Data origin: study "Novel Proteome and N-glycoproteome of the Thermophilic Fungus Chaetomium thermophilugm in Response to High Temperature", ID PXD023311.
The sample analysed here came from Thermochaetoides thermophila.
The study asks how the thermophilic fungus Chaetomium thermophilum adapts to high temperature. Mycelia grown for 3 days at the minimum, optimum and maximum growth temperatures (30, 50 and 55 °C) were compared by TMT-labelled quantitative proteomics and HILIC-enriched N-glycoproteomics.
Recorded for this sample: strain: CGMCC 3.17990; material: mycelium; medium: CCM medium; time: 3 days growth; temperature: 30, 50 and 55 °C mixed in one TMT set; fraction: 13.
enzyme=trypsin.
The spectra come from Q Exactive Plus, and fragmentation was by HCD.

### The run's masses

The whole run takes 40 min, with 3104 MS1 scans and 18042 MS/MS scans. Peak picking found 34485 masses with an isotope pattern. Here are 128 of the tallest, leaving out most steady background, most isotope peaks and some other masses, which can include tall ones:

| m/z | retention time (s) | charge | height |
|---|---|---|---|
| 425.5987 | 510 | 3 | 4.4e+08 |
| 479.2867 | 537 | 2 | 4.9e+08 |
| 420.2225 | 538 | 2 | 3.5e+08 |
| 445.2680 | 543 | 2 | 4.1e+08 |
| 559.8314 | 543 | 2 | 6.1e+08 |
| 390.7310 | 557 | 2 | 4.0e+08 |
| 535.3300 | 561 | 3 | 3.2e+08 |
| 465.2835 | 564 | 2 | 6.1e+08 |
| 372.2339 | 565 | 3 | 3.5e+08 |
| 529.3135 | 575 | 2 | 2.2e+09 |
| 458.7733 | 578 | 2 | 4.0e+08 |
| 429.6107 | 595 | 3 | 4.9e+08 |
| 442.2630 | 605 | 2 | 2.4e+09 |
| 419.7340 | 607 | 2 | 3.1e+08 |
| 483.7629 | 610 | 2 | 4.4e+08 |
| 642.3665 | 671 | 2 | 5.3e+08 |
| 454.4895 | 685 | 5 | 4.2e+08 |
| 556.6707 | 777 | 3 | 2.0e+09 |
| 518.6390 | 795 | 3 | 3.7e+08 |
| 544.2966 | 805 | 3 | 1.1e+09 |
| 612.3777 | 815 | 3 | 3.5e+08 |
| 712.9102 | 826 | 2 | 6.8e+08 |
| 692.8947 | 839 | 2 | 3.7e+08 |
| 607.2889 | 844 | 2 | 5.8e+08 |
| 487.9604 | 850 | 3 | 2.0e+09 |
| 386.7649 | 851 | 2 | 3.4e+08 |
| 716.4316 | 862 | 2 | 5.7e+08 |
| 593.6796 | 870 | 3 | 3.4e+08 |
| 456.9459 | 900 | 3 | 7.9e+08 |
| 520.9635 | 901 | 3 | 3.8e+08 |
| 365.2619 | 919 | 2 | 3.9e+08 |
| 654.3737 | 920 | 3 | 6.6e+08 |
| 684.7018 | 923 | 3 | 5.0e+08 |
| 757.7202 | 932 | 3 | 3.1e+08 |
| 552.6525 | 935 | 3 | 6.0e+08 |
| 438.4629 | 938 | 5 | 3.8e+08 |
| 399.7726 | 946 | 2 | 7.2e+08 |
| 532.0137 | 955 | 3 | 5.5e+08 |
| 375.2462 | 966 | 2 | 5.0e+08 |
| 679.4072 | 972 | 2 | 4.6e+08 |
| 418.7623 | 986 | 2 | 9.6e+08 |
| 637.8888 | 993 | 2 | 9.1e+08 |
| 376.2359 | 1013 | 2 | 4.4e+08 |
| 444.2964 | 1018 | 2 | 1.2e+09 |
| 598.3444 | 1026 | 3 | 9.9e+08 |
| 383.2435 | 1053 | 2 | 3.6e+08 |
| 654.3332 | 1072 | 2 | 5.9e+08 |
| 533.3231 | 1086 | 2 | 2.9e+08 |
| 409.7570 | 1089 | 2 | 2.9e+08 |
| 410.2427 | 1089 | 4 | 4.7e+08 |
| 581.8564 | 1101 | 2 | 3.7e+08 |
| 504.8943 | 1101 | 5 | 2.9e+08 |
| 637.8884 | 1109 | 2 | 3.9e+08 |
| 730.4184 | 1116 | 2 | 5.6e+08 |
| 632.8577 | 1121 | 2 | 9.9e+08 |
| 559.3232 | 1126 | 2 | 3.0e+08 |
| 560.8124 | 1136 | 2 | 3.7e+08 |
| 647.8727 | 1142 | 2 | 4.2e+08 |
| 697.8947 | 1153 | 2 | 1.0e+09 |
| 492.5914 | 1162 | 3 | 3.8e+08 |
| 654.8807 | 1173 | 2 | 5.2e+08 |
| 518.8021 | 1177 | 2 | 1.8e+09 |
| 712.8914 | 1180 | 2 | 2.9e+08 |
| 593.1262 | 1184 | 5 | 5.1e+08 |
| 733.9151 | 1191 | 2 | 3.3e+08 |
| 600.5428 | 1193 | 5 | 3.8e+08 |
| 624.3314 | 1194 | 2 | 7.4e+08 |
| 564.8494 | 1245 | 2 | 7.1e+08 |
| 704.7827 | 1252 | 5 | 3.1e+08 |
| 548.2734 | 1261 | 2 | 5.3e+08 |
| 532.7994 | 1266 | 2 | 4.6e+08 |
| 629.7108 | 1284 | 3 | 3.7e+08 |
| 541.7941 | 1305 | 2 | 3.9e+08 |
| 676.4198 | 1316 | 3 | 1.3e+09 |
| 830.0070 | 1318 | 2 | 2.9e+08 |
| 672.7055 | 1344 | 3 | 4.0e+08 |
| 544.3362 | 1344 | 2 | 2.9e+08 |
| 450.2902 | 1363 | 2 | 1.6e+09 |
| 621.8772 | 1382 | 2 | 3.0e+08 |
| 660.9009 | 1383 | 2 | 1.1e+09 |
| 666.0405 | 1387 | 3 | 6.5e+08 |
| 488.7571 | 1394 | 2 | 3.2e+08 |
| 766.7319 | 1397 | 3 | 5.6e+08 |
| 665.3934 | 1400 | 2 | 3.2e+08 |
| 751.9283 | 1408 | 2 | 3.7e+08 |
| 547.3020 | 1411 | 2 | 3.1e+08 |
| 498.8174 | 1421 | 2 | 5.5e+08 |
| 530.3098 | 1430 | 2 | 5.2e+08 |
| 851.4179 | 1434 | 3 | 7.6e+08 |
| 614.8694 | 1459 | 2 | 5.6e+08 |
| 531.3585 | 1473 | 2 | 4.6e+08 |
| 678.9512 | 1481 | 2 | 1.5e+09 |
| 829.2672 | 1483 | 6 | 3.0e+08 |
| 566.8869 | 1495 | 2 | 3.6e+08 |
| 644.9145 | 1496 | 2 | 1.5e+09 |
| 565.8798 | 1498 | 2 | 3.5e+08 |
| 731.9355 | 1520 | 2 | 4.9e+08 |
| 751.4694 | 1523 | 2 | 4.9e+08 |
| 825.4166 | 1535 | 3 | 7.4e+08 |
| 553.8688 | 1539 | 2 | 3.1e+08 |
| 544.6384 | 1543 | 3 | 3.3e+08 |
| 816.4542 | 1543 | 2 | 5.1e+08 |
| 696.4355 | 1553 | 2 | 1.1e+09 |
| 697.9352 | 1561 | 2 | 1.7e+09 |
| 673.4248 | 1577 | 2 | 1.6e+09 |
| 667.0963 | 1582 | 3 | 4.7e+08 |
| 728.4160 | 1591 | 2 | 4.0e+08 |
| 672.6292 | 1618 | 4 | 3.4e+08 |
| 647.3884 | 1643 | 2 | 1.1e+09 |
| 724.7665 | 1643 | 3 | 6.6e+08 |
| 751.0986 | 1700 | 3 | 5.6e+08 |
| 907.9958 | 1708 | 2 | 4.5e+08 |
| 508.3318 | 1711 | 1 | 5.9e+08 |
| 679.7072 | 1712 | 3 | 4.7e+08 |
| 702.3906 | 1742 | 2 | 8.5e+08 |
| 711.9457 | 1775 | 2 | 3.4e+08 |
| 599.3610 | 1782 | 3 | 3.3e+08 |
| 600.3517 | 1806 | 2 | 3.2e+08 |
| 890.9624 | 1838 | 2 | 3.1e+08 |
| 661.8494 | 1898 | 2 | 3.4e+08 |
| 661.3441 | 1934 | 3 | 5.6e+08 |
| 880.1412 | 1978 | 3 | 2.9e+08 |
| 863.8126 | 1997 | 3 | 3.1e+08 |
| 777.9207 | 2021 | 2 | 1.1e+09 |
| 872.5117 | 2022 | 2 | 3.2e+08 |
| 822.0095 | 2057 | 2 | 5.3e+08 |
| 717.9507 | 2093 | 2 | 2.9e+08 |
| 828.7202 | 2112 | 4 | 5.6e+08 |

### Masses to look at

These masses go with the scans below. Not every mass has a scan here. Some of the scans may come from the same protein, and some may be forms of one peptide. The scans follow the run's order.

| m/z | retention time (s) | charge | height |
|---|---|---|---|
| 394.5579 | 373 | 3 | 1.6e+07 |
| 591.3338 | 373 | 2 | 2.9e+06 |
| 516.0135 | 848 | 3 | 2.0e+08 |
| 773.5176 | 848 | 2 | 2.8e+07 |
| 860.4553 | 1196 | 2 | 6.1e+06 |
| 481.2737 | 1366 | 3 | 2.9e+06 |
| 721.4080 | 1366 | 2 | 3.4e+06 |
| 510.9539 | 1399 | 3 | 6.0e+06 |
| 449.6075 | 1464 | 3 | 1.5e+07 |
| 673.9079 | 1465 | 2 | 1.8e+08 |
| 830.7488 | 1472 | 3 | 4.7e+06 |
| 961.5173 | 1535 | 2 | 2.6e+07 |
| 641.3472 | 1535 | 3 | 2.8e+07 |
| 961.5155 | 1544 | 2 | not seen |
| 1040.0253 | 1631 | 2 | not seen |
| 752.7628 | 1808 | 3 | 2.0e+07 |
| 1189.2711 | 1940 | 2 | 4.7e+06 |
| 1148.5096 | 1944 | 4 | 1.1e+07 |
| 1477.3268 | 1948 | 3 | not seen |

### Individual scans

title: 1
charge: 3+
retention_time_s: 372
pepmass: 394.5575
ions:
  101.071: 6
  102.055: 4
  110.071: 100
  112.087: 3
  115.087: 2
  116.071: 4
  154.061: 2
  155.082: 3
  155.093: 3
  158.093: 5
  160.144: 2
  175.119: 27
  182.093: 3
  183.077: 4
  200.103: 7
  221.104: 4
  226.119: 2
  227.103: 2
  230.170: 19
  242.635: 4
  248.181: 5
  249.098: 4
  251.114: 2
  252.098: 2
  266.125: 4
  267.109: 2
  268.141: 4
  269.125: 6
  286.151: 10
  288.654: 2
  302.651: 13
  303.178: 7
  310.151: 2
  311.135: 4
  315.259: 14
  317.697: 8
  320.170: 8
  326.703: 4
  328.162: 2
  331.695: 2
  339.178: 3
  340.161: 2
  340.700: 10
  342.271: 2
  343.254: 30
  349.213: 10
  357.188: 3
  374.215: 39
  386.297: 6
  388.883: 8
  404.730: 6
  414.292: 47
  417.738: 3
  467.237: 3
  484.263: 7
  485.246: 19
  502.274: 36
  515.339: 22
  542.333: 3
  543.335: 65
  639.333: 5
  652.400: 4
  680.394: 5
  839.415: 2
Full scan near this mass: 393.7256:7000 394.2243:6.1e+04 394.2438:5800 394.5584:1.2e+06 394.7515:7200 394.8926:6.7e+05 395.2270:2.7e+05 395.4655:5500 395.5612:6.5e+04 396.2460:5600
Identified fragments: 101.071: imm. Q | 102.055: imm. E | 110.071: imm. H | 112.087: imm. R-NH3 | 158.093: y1-NH3 | 175.119: y1 | 200.103: internal QA | 230.170: cleaved tag | 249.098: internal EH-H2O | 266.125: internal HQ | 267.109: internal EH | 286.151: y2-NH3 | 303.178: y2 | 315.259: a1 | 320.170: y5++ | 328.162: internal QAQ | 331.695: b4-H2O++ | 340.700: b4++ | 343.254: b1 | 357.188: y3-NH3 | 374.215: y3 | 386.297: a2 | 388.883: precursor-NH3+++ | 404.730: b5++ | 414.292: b2 | 484.263: y4-H2O | 485.246: y4-NH3 | 502.274: y4 | 515.339: a3 | 543.335: b3 | 639.333: y5 | 652.400: a4 | 680.394: b4 | 839.415: y7
Leading candidate: [+229.1629]-IAEHQAQR (almost certain, 99%)

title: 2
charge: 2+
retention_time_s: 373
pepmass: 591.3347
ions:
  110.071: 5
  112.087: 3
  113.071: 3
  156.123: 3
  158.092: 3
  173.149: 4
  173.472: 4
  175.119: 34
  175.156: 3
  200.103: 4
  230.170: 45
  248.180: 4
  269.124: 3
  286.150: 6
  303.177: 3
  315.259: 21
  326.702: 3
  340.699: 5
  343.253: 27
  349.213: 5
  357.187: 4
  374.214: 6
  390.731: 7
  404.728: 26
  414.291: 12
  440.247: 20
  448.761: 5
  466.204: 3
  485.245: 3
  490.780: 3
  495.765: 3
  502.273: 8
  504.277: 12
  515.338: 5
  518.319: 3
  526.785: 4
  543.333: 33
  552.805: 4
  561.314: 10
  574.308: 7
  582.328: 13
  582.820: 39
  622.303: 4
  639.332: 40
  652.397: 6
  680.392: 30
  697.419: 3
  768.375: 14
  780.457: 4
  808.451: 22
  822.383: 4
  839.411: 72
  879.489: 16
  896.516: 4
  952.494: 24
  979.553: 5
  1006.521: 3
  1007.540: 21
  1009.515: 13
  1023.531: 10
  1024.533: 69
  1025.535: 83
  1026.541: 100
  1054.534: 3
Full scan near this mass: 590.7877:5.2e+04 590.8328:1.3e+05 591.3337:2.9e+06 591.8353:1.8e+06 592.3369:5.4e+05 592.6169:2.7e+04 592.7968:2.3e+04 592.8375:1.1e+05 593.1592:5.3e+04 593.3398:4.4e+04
Same neutral mass as scan 1, in a different charge state and at about the same time. Shared peaks include scan 1's b4++, b5++, y1, y2, y3, y4, y5 and y7.
Identified fragments: 110.071: imm. H | 112.087: imm. R-NH3 | 158.092: y1-NH3 | 175.119: y1 | 200.103: internal QA | 230.170: cleaved tag | 286.150: y2-NH3 | 303.177: y2 | 315.259: a1 | 340.699: b4++ | 343.253: b1 | 357.187: y3-NH3 | 374.214: y3 | 404.728: b5++ | 414.291: b2 | 440.247: b6++ | 466.204: internal AEHQ | 485.245: y4-NH3 | 495.765: b7-NH3++ | 502.273: y4 | 504.277: b7++ | 515.338: a3 | 543.333: b3 | 582.328: precursor-H2O++ | 582.820: precursor-NH3++ | 622.303: y5-NH3 | 639.332: y5 | 652.397: a4 | 680.392: b4 | 768.375: y6 | 780.457: a5 | 808.451: b5 | 822.383: y7-NH3 | 839.411: y7 | 879.489: b6 | 979.553: a7 | 1007.540: b7
Leading candidate: [+229.1629]-IAEHQAQR (almost certain, 99%)

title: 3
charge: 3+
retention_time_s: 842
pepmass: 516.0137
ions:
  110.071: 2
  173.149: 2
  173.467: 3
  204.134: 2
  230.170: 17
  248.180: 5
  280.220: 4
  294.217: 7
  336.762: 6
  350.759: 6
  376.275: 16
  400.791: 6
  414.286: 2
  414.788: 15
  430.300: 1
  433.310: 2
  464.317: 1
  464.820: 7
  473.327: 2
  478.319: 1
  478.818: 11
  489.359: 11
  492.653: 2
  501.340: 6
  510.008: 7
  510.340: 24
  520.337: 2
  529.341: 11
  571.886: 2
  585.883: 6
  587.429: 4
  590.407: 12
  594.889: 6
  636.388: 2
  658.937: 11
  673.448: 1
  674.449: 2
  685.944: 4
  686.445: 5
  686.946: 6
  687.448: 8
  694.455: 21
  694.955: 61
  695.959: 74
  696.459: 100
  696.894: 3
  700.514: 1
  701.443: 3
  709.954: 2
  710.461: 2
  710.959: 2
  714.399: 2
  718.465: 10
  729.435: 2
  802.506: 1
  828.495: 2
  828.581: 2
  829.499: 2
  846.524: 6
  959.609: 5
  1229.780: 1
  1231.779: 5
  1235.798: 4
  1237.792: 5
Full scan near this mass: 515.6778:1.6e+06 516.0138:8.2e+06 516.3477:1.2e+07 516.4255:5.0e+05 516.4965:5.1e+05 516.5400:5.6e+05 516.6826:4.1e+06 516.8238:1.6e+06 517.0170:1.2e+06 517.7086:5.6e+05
Identified fragments: 230.170: cleaved tag | 294.217: b1++ | 350.759: b2++ | 376.275: y1 | 414.788: b3++ | 478.818: b4++ | 489.359: y2 | 510.008: precursor-H2O+++ | 510.340: precursor-NH3+++ | 520.337: b5-H2O++ | 529.341: b5++ | 585.883: b6++ | 587.429: b1 | 590.407: y3 | 700.514: b2 | 701.443: y4-NH3 | 718.465: y4 | 829.499: y5-NH3 | 846.524: y5 | 959.609: y6
Leading candidate: [+229.1629]-K[+229.1629]LQQTLK[+229.1629] (almost certain, 99%)

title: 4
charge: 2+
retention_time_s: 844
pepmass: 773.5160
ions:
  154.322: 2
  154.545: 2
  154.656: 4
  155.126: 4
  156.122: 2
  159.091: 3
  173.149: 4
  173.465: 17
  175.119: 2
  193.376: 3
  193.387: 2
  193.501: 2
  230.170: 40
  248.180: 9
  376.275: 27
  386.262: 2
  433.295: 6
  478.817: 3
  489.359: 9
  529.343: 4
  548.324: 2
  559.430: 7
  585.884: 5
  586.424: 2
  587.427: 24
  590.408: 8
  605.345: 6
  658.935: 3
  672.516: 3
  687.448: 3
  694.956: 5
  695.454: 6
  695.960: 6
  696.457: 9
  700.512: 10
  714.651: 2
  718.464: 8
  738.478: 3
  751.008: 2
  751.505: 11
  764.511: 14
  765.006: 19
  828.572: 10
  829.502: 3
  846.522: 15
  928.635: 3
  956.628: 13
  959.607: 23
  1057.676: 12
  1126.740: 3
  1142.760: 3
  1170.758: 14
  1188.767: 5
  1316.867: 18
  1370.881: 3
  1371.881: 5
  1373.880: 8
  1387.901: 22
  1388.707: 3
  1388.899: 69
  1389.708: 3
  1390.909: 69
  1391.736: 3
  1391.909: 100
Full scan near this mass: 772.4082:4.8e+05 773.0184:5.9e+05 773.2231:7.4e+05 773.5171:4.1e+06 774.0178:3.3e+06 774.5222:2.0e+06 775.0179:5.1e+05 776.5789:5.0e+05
The same neutral mass as scan 3, in a different charge state and at about the same time. Recurring here: that scan's b5++, b6++, y1, y2, y3, y4, y5 and y6.
Identified fragments: 230.170: cleaved tag | 376.275: y1 | 478.817: b4++ | 489.359: y2 | 529.343: b5++ | 559.430: a1 | 585.884: b6++ | 587.427: b1 | 590.408: y3 | 672.516: a2 | 700.512: b2 | 718.464: y4 | 764.511: precursor-H2O++ | 765.006: precursor-NH3++ | 828.572: b3 | 829.502: y5-NH3 | 846.522: y5 | 928.635: a4 | 956.628: b4 | 959.607: y6 | 1057.676: b5 | 1142.760: a6 | 1170.758: b6
Leading candidate: [+229.1629]-K[+229.1629]LQQTLK[+229.1629] (almost certain, 99%)

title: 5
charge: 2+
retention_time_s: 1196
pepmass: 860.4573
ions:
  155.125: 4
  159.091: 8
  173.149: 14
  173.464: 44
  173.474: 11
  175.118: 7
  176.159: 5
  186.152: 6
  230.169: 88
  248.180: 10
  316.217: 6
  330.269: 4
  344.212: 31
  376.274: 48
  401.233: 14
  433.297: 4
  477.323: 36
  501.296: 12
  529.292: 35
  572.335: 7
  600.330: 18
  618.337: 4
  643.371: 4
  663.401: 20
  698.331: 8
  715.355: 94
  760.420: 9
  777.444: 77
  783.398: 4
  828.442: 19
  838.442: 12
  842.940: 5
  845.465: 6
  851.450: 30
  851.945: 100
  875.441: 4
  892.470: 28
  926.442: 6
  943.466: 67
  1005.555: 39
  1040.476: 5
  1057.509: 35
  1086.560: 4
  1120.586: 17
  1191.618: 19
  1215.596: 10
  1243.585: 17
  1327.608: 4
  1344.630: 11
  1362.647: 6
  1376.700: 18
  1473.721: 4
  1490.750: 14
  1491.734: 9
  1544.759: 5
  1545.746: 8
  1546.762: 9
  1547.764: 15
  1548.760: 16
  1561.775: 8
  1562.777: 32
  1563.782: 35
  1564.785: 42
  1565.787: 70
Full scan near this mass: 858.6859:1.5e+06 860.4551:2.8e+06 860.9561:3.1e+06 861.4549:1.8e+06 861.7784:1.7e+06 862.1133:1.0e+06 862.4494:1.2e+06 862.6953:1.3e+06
Identified fragments: 159.091: imm. W | 230.169: cleaved tag | 316.217: a1 | 344.212: b1 | 376.274: y1 | 401.233: b2 | 477.323: y2 | 501.296: a3 | 529.292: b3 | 572.335: a4 | 600.330: b4 | 663.401: y3 | 698.331: b5-NH3 | 715.355: b5 | 760.420: y4-NH3 | 777.444: y4 | 828.442: b6 | 851.450: precursor-H2O++ | 851.945: precursor-NH3++ | 875.441: y5-NH3 | 892.470: y5 | 926.442: b7-NH3 | 943.466: b7 | 1005.555: y6 | 1040.476: b8-NH3 | 1057.509: b8 | 1120.586: y7 | 1191.618: y8 | 1215.596: a9 | 1243.585: b9 | 1327.608: b10-NH3 | 1344.630: b10 | 1376.700: y10
Leading candidate: [+229.1629]-NGQADIDNWTK[+229.1629] (almost certain, 99%)

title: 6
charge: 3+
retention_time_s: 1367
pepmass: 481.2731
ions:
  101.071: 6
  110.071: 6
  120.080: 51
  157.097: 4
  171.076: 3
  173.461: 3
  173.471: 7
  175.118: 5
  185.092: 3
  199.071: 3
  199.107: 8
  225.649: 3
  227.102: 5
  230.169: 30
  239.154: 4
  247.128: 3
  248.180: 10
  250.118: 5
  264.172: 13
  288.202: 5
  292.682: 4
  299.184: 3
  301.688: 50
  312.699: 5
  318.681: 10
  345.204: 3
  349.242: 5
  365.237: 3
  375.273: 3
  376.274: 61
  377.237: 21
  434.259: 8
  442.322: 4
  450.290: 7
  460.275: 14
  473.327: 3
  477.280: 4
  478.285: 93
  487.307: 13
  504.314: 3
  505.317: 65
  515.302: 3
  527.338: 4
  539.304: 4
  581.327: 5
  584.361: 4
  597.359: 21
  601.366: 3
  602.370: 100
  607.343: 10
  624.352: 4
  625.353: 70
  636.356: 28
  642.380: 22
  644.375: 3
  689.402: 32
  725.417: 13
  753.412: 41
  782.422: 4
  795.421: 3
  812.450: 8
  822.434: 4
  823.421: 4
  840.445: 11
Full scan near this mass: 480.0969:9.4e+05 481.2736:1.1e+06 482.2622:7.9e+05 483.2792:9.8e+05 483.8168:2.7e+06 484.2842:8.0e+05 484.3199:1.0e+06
Identified fragments: 101.071: imm. Q | 120.080: imm. F | 157.097: internal SP-CO | 185.092: internal SP | 199.107: internal PE-CO | 227.102: internal PE | 230.169: cleaved tag | 292.682: y3-H2O++ | 301.688: y3++ | 345.204: y4++ | 349.242: a1 | 376.274: y1 | 377.237: b1 | 450.290: a2 | 460.275: b2-H2O | 478.285: b2 | 487.307: y2-H2O | 505.317: y2 | 584.361: y3-H2O | 597.359: a3 | 602.370: y3 | 607.343: b3-H2O | 625.353: b3 | 689.402: y4 | 725.417: a4 | 753.412: b4 | 812.450: a5 | 822.434: b5-H2O | 823.421: b5-NH3 | 840.445: b5
Leading candidate: [+229.1629]-FTFQSPEK[+229.1629] (almost certain, 99%)

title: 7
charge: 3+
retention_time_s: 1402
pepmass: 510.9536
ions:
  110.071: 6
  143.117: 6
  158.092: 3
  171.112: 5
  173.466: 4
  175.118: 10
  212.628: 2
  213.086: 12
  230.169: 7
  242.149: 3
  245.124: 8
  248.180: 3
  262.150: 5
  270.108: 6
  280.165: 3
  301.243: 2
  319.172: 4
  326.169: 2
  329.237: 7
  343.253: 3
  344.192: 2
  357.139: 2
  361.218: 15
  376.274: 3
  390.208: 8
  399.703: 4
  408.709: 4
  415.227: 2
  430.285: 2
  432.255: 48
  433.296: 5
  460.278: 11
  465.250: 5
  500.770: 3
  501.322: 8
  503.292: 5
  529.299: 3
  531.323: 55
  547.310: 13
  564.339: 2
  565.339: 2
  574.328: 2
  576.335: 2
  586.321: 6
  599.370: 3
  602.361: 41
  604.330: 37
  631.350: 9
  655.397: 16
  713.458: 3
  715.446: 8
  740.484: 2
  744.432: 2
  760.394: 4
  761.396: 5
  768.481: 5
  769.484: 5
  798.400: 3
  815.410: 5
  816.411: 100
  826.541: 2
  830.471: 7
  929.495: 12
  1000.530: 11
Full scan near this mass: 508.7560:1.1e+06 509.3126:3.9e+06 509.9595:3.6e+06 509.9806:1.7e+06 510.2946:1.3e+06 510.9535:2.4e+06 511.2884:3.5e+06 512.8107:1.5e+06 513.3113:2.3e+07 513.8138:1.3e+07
Identified fragments: 143.117: internal AV-CO | 158.092: y1-NH3 | 171.112: internal AV | 175.118: y1 | 213.086: internal PD | 230.169: cleaved tag | 242.149: internal AVA | 245.124: y2-NH3 | 262.150: y2 | 270.108: internal GPD | 301.243: a1 | 326.169: internal PDL | 329.237: b1 | 344.192: y3-NH3 | 357.139: internal SGPD | 361.218: y3 | 415.227: y4-NH3 | 432.255: y4 | 460.278: b2 | 529.299: b3-H2O | 531.323: y5 | 547.310: b3 | 576.335: a4 | 586.321: b4-H2O | 602.361: y6 | 604.330: b4 | 715.446: y7 | 798.400: b6-H2O | 816.411: b6 | 830.471: y8 | 929.495: b7 | 1000.530: b8
Leading candidate: [+229.1629]-VMSGPDLAVAVSR (almost certain, 99%)

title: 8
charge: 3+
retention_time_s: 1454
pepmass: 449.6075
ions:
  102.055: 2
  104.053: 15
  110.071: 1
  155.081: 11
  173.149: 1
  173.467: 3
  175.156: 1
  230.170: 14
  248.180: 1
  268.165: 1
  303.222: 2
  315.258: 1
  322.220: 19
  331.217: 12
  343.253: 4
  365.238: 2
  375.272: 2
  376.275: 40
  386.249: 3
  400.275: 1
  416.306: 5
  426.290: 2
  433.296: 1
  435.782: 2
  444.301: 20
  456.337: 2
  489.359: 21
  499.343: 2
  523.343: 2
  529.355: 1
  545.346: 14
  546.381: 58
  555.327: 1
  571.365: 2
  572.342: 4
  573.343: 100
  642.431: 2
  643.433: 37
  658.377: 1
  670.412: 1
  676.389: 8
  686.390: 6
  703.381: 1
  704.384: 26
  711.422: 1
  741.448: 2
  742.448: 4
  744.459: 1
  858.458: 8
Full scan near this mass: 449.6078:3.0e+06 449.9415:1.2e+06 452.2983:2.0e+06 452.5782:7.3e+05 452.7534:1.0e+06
Identified fragments: 102.055: imm. E | 104.053: imm. M | 155.081: internal PG | 230.170: cleaved tag | 268.165: internal PGL | 303.222: a1 | 322.220: y4++ | 331.217: b1 | 376.275: y1 | 416.306: a2 | 426.290: b2-H2O | 444.301: b2 | 489.359: y2 | 529.355: y3-NH3 | 545.346: a3 | 546.381: y3 | 555.327: b3-H2O | 573.343: b3 | 643.433: y4 | 676.389: a4 | 704.384: b4 | 858.458: b6
Leading candidate: [+229.1629]-TIEMPGLK[+229.1629] (almost certain, 99%)

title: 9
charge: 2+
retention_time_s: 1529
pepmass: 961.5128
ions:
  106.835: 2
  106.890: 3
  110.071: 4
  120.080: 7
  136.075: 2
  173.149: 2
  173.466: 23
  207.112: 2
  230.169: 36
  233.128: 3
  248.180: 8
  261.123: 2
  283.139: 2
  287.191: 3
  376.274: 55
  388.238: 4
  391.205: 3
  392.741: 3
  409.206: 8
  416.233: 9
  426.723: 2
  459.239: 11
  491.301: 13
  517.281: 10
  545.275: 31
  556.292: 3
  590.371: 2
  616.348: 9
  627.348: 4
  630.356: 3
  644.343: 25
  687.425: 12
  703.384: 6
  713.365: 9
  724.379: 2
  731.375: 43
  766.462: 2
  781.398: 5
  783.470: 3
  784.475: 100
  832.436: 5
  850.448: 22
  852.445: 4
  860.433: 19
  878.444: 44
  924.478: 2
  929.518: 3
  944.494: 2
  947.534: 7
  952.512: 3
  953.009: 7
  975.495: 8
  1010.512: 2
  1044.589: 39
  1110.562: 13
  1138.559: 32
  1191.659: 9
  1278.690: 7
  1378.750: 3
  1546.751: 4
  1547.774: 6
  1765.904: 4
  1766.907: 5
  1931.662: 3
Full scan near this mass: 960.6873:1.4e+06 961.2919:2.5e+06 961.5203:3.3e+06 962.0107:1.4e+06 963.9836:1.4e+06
Identified fragments: 120.080: imm. F | 136.075: imm. Y | 230.169: cleaved tag | 233.128: internal PY-CO | 261.123: internal PY | 287.191: b1 | 376.274: y1 | 388.238: a2 | 409.206: internal PPVD | 416.233: b2 | 491.301: y2 | 517.281: a3 | 545.275: b3 | 590.371: y3 | 616.348: a4 | 644.343: b4 | 687.425: y4 | 703.384: a5 | 713.365: b5-H2O | 731.375: b5 | 766.462: y5-H2O | 784.475: y5 | 850.448: a6 | 860.433: b6-H2O | 878.444: b6 | 929.518: y6-H2O | 947.534: y6 | 952.512: precursor-H2O++ | 953.009: precursor-NH3++ | 975.495: b7 | 1044.589: y7 | 1110.562: a8 | 1138.559: b8 | 1191.659: y8 | 1278.690: y9 | 1546.751: b12
Leading candidate: [+229.1629]-GEEVSFPYPPVDK[+229.1629] (almost certain, 99%)

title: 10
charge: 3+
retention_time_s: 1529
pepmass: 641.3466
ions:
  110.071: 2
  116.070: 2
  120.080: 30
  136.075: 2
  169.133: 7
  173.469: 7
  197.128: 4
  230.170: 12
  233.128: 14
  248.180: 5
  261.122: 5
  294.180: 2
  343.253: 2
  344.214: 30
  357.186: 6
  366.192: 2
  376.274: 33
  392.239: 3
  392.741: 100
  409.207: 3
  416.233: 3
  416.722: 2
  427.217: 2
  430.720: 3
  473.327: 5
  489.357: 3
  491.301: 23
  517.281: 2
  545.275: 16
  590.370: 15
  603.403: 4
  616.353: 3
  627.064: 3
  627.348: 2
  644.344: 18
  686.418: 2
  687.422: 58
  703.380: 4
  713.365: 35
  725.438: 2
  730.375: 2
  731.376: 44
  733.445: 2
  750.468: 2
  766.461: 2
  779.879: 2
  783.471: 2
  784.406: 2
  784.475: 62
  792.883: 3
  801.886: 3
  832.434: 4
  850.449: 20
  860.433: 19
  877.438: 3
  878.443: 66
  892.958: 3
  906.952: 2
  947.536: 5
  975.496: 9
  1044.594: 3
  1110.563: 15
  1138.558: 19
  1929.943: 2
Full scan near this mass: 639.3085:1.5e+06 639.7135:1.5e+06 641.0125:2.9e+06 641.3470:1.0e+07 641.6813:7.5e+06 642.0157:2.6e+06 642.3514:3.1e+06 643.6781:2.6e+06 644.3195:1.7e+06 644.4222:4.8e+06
The same neutral mass as scan 9, at another charge and at about the same time. The peaks in common include that scan's b8, y1, y2, y3, y4, y5, y6 and y7.
Identified fragments: 120.080: imm. F | 136.075: imm. Y | 169.133: internal PV-CO | 197.128: internal PV | 230.170: cleaved tag | 233.128: internal PY-CO | 261.122: internal PY | 294.180: internal PPV | 344.214: y4++ | 376.274: y1 | 392.741: y5++ | 409.207: internal PPVD | 416.233: b2 | 491.301: y2 | 517.281: a3 | 545.275: b3 | 590.370: y3 | 616.353: a4 | 644.344: b4 | 687.422: y4 | 703.380: a5 | 713.365: b5-H2O | 731.376: b5 | 766.461: y5-H2O | 784.475: y5 | 850.449: a6 | 860.433: b6-H2O | 878.443: b6 | 947.536: y6 | 975.496: b7 | 1044.594: y7 | 1110.563: a8 | 1138.558: b8
Leading candidate: [+229.1629]-GEEVSFPYPPVDK[+229.1629] (almost certain, 99%)

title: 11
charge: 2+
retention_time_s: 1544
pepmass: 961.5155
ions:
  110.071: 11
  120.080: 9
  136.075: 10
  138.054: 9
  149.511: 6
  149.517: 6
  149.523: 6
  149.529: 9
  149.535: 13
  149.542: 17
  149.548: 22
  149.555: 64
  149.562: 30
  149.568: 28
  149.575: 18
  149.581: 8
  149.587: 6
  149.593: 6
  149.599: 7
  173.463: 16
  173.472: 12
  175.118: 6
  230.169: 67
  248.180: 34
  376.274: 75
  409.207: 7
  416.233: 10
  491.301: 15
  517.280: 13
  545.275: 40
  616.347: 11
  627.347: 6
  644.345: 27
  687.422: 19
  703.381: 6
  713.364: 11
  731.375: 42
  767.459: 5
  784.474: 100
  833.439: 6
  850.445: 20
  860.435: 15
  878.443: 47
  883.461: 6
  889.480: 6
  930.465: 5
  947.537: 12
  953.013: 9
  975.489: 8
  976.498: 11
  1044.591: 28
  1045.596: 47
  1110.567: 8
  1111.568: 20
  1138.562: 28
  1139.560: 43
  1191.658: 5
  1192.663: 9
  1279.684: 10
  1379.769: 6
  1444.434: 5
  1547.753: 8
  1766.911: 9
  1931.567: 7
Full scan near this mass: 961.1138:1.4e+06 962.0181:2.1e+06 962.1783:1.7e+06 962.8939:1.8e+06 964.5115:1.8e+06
The same neutral mass as scan 10, at another charge and at about the same time. Shared peaks include that scan's b7, b8, y1, y2, y4, y5, y6 and y7.
Identified fragments: 120.080: imm. F | 136.075: imm. Y | 230.169: cleaved tag | 376.274: y1 | 409.207: internal PPVD | 416.233: b2 | 491.301: y2 | 517.280: a3 | 545.275: b3 | 616.347: a4 | 644.345: b4 | 687.422: y4 | 703.381: a5 | 713.364: b5-H2O | 731.375: b5 | 784.474: y5 | 850.445: a6 | 860.435: b6-H2O | 878.443: b6 | 947.537: y6 | 975.489: b7 | 1044.591: y7 | 1110.567: a8 | 1138.562: b8 | 1191.658: y8
Leading candidate: [+229.1629]-GEEVSFPYPPVDK[+229.1629] (almost certain, 99%)

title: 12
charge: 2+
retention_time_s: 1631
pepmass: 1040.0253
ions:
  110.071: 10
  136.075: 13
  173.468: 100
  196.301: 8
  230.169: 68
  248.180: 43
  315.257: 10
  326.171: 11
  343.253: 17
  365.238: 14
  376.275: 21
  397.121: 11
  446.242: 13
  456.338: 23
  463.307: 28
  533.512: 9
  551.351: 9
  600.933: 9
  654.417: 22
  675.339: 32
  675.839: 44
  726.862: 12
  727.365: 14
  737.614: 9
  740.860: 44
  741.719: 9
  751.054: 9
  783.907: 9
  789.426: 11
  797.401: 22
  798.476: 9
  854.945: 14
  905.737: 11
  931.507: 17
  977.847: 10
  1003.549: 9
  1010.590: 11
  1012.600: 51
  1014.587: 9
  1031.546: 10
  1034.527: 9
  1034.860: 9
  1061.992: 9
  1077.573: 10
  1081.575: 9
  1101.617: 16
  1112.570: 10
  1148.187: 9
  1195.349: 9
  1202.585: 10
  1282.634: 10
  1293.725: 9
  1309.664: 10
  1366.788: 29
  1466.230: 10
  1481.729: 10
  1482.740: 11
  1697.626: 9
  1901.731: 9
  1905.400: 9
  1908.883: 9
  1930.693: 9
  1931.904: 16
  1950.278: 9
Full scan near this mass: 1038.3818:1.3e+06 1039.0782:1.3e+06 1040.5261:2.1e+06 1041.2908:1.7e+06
Identified fragments: -
Leading candidate: no peptide assigned

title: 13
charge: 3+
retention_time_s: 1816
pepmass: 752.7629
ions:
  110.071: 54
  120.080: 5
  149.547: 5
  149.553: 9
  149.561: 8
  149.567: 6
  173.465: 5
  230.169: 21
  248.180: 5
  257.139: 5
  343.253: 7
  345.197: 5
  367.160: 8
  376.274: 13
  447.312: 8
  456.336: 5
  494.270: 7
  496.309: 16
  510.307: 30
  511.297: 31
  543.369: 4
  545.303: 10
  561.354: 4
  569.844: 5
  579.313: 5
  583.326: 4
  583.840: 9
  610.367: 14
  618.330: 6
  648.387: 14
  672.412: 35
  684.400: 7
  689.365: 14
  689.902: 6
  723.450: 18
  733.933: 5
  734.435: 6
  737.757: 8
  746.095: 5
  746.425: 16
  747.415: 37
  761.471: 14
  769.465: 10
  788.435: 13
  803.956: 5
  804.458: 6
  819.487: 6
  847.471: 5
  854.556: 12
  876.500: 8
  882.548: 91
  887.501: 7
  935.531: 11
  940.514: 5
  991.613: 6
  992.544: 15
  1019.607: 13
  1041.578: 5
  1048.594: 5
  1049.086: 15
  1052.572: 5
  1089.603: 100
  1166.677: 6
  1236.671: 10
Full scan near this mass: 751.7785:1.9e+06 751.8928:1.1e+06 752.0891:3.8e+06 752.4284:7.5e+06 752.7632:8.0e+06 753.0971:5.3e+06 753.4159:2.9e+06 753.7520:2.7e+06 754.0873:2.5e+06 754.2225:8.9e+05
Identified fragments: 110.071: imm. H | 120.080: imm. F | 230.169: cleaved tag | 343.253: b1 | 367.160: internal PGPD | 456.336: b2 | 494.270: y5-NH3 | 510.307: b7++ | 511.297: y5 | 543.369: b3 | 545.303: y11++ | 579.313: internal PGPDIV | 583.840: b8++ | 610.367: y6 | 672.412: b4 | 723.450: y7 | 746.425: precursor-H2O+++ | 769.465: b5 | 854.556: a6 | 882.548: b6 | 935.531: y9 | 991.613: a7 | 992.544: y10 | 1019.607: b7 | 1089.603: y11 | 1166.677: b8 | 1236.671: y12
Leading candidate: [+229.1629]-ILSEPLHFPGPDIVPPAAR via the M+1 peak (almost certain, 99%)

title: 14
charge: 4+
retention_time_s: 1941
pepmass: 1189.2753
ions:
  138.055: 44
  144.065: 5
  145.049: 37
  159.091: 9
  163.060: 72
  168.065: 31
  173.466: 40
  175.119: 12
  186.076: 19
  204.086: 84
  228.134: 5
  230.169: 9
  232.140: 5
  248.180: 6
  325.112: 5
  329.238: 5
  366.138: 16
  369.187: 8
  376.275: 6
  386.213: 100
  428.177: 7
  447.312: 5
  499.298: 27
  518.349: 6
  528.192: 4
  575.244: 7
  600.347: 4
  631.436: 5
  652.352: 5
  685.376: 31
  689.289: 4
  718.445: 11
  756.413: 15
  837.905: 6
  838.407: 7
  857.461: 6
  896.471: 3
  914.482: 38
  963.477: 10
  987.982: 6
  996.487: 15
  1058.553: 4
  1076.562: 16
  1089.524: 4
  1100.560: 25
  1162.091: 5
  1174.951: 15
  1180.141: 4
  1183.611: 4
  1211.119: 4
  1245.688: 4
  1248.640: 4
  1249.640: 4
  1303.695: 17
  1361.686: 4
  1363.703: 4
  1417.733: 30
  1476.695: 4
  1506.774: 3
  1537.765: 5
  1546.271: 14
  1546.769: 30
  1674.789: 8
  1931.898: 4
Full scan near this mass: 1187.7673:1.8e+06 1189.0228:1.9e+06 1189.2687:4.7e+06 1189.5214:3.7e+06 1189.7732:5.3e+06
Identified fragments: 138.055: HexNAc fragment | 144.065: HexNAc fragment | 159.091: imm. W | 168.065: HexNAc-2H2O | 175.119: y1 | 186.076: HexNAc-H2O | 204.086: HexNAc | 228.134: internal IN | 230.169: cleaved tag | 329.238: b1 | 366.138: HexHexNAc | 369.187: y3-NH3 | 386.213: y3 | 428.177: internal NPTD | 499.298: y4 | 528.192: Hex2HexNAc | 575.244: internal PTDNF | 685.376: y5 | 756.413: y6 | 837.905: y14++ | 838.407: y14++ isotope | 857.461: y7 | 896.471: y8-H2O | 914.482: y8 | 963.477: Y0+++ | 1100.560: y9 | 1476.695: y12 | 1546.271: Y1++ | 1546.769: Y1++ isotope | 1674.789: y14
Leading candidate: [+229.1629]-VN[+1864.6342]ETSINLNPTDNFWGTAWIPNR via the M+1 peak (highly likely, 90%)

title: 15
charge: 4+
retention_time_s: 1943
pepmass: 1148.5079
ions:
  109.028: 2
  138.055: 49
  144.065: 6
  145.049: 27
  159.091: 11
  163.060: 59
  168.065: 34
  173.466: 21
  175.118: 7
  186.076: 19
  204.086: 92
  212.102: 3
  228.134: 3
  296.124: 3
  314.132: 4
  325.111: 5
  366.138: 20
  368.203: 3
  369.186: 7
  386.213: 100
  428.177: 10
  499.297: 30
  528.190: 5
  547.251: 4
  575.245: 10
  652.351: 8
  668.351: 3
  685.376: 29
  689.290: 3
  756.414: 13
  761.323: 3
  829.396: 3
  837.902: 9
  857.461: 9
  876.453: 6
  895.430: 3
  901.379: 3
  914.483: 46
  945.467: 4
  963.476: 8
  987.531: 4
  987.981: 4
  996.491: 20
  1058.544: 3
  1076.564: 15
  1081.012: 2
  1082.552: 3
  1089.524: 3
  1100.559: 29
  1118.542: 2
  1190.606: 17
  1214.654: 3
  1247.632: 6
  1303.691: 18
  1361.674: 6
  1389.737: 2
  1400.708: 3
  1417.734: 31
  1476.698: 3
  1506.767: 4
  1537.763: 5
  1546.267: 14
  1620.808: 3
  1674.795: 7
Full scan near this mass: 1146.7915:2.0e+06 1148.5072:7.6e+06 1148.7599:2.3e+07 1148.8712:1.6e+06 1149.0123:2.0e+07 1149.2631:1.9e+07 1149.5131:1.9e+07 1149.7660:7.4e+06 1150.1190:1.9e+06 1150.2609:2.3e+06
Identified fragments: -
Leading candidate: unknown

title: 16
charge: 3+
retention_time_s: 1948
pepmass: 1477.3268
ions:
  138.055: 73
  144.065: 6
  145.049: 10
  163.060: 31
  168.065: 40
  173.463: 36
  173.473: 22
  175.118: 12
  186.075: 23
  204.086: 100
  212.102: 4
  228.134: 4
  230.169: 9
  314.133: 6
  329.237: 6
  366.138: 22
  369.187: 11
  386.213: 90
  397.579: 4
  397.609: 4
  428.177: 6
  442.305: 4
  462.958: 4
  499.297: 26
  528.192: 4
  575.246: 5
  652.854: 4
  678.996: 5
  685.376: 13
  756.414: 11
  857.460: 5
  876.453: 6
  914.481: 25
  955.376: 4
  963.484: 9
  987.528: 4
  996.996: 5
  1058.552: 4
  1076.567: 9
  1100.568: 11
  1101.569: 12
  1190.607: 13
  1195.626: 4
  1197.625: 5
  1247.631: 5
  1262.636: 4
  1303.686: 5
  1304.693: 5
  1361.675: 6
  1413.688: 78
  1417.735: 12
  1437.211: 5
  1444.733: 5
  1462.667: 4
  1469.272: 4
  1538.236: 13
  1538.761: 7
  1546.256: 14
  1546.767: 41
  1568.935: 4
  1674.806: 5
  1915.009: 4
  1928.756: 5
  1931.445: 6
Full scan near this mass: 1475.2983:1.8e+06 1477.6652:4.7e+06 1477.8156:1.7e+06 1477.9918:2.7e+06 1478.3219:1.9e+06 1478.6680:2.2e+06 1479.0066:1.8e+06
Identified fragments: 138.055: HexNAc fragment | 144.065: HexNAc fragment | 168.065: HexNAc-2H2O | 175.118: y1 | 186.075: HexNAc-H2O | 204.086: HexNAc | 212.102: internal NP | 228.134: internal IN | 230.169: cleaved tag | 314.133: internal PTD | 329.237: b1 | 366.138: HexHexNAc | 369.187: y3-NH3 | 386.213: y3 | 428.177: internal NPTD | 499.297: y4 | 528.192: Hex2HexNAc | 575.246: internal PTDNF | 685.376: y5 | 756.414: y6 | 857.460: y7 | 914.481: y8 | 963.484: Y0+++ | 987.528: b7 | 1100.568: y9 | 1101.569: y9 isotope | 1197.625: b9-NH3 | 1247.631: y10 | 1361.675: y11 | 1444.733: Y0++ | 1546.256: Y1++ | 1546.767: Y1++ isotope | 1674.806: y14
Leading candidate: [+229.1629]-VN[+1540.5285]ETSINLNPTDNFWGTAWIPNR via the M+1 peak (highly likely, 90%)

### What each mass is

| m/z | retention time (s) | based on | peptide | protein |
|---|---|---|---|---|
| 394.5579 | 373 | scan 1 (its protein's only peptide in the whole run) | [+229.1629]-IAEHQAQR | HCR1 (rests on one peptide) |
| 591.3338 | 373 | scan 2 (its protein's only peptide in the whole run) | [+229.1629]-IAEHQAQR | HCR1 (rests on one peptide) |
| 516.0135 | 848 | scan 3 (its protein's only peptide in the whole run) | [+229.1629]-K[+229.1629]LQQTLK[+229.1629] | Nascent polypeptide-associated complex subunit beta (G0S1Q0) (rests on one peptide) |
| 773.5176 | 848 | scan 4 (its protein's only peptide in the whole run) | [+229.1629]-K[+229.1629]LQQTLK[+229.1629] | Nascent polypeptide-associated complex subunit beta (G0S1Q0) (rests on one peptide) |
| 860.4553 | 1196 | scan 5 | [+229.1629]-NGQADIDNWTK[+229.1629] | Nitronate monooxygenase domain-containing protein (G0SI66) |
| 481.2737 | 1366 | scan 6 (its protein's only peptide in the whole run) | [+229.1629]-FTFQSPEK[+229.1629] | non-specific serine/threonine protein kinase (G0S6P6) (rests on one peptide) |
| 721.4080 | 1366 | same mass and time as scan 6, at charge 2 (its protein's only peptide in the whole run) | [+229.1629]-FTFQSPEK[+229.1629] | non-specific serine/threonine protein kinase (G0S6P6) (rests on one peptide) |
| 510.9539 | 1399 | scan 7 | [+229.1629]-VMSGPDLAVAVSR | Nitronate monooxygenase domain-containing protein (G0SI66) |
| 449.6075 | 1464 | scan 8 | [+229.1629]-TIEMPGLK[+229.1629] | Uncharacterized protein (G0RZP6) |
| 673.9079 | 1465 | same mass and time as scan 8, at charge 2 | [+229.1629]-TIEMPGLK[+229.1629] | Uncharacterized protein (G0RZP6) |
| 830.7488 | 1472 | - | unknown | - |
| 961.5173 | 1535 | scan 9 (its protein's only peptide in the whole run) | [+229.1629]-GEEVSFPYPPVDK[+229.1629] | Squalene monooxygenase (G0S5A1) (rests on one peptide) |
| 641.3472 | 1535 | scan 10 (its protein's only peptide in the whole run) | [+229.1629]-GEEVSFPYPPVDK[+229.1629] | Squalene monooxygenase (G0S5A1) (rests on one peptide) |
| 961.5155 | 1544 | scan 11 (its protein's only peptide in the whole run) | [+229.1629]-GEEVSFPYPPVDK[+229.1629] | Squalene monooxygenase (G0S5A1) (rests on one peptide) |
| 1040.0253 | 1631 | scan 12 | unknown | - |
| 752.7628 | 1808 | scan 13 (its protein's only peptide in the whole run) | [+229.1629]-ILSEPLHFPGPDIVPPAAR via the M+1 peak | non-specific serine/threonine protein kinase (G0S6P6) (rests on one peptide) |
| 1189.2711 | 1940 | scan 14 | [+229.1629]-VN[+1864.6342]ETSINLNPTDNFWGTAWIPNR via the M+1 peak | Uncharacterized protein (G0RZP6) |
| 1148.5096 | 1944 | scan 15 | unknown | - |
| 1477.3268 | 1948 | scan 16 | [+229.1629]-VN[+1540.5285]ETSINLNPTDNFWGTAWIPNR via the M+1 peak | Uncharacterized protein (G0RZP6) |

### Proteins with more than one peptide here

- Scans 5 and 7: 2 peptides of Nitronate monooxygenase domain-containing protein (CTHT_0074680, G0SI66, Chaetomium thermophilum). These scans cover residues 33-45 and 121-131 of its 359 residues.
- Scans 6 and 13: 2 peptides of non-specific serine/threonine protein kinase (CTHT_0035130, G0S6P6, Chaetomium thermophilum). These scans cover residues 357-364 and 502-520 of its 637 residues.
- Scans 8, 14 and 16: 2 peptides of Uncharacterized protein (CTHT_0003710, G0RZP6, Chaetomium thermophilum). These scans cover residues 189-196 and 203-225 of its 344 residues.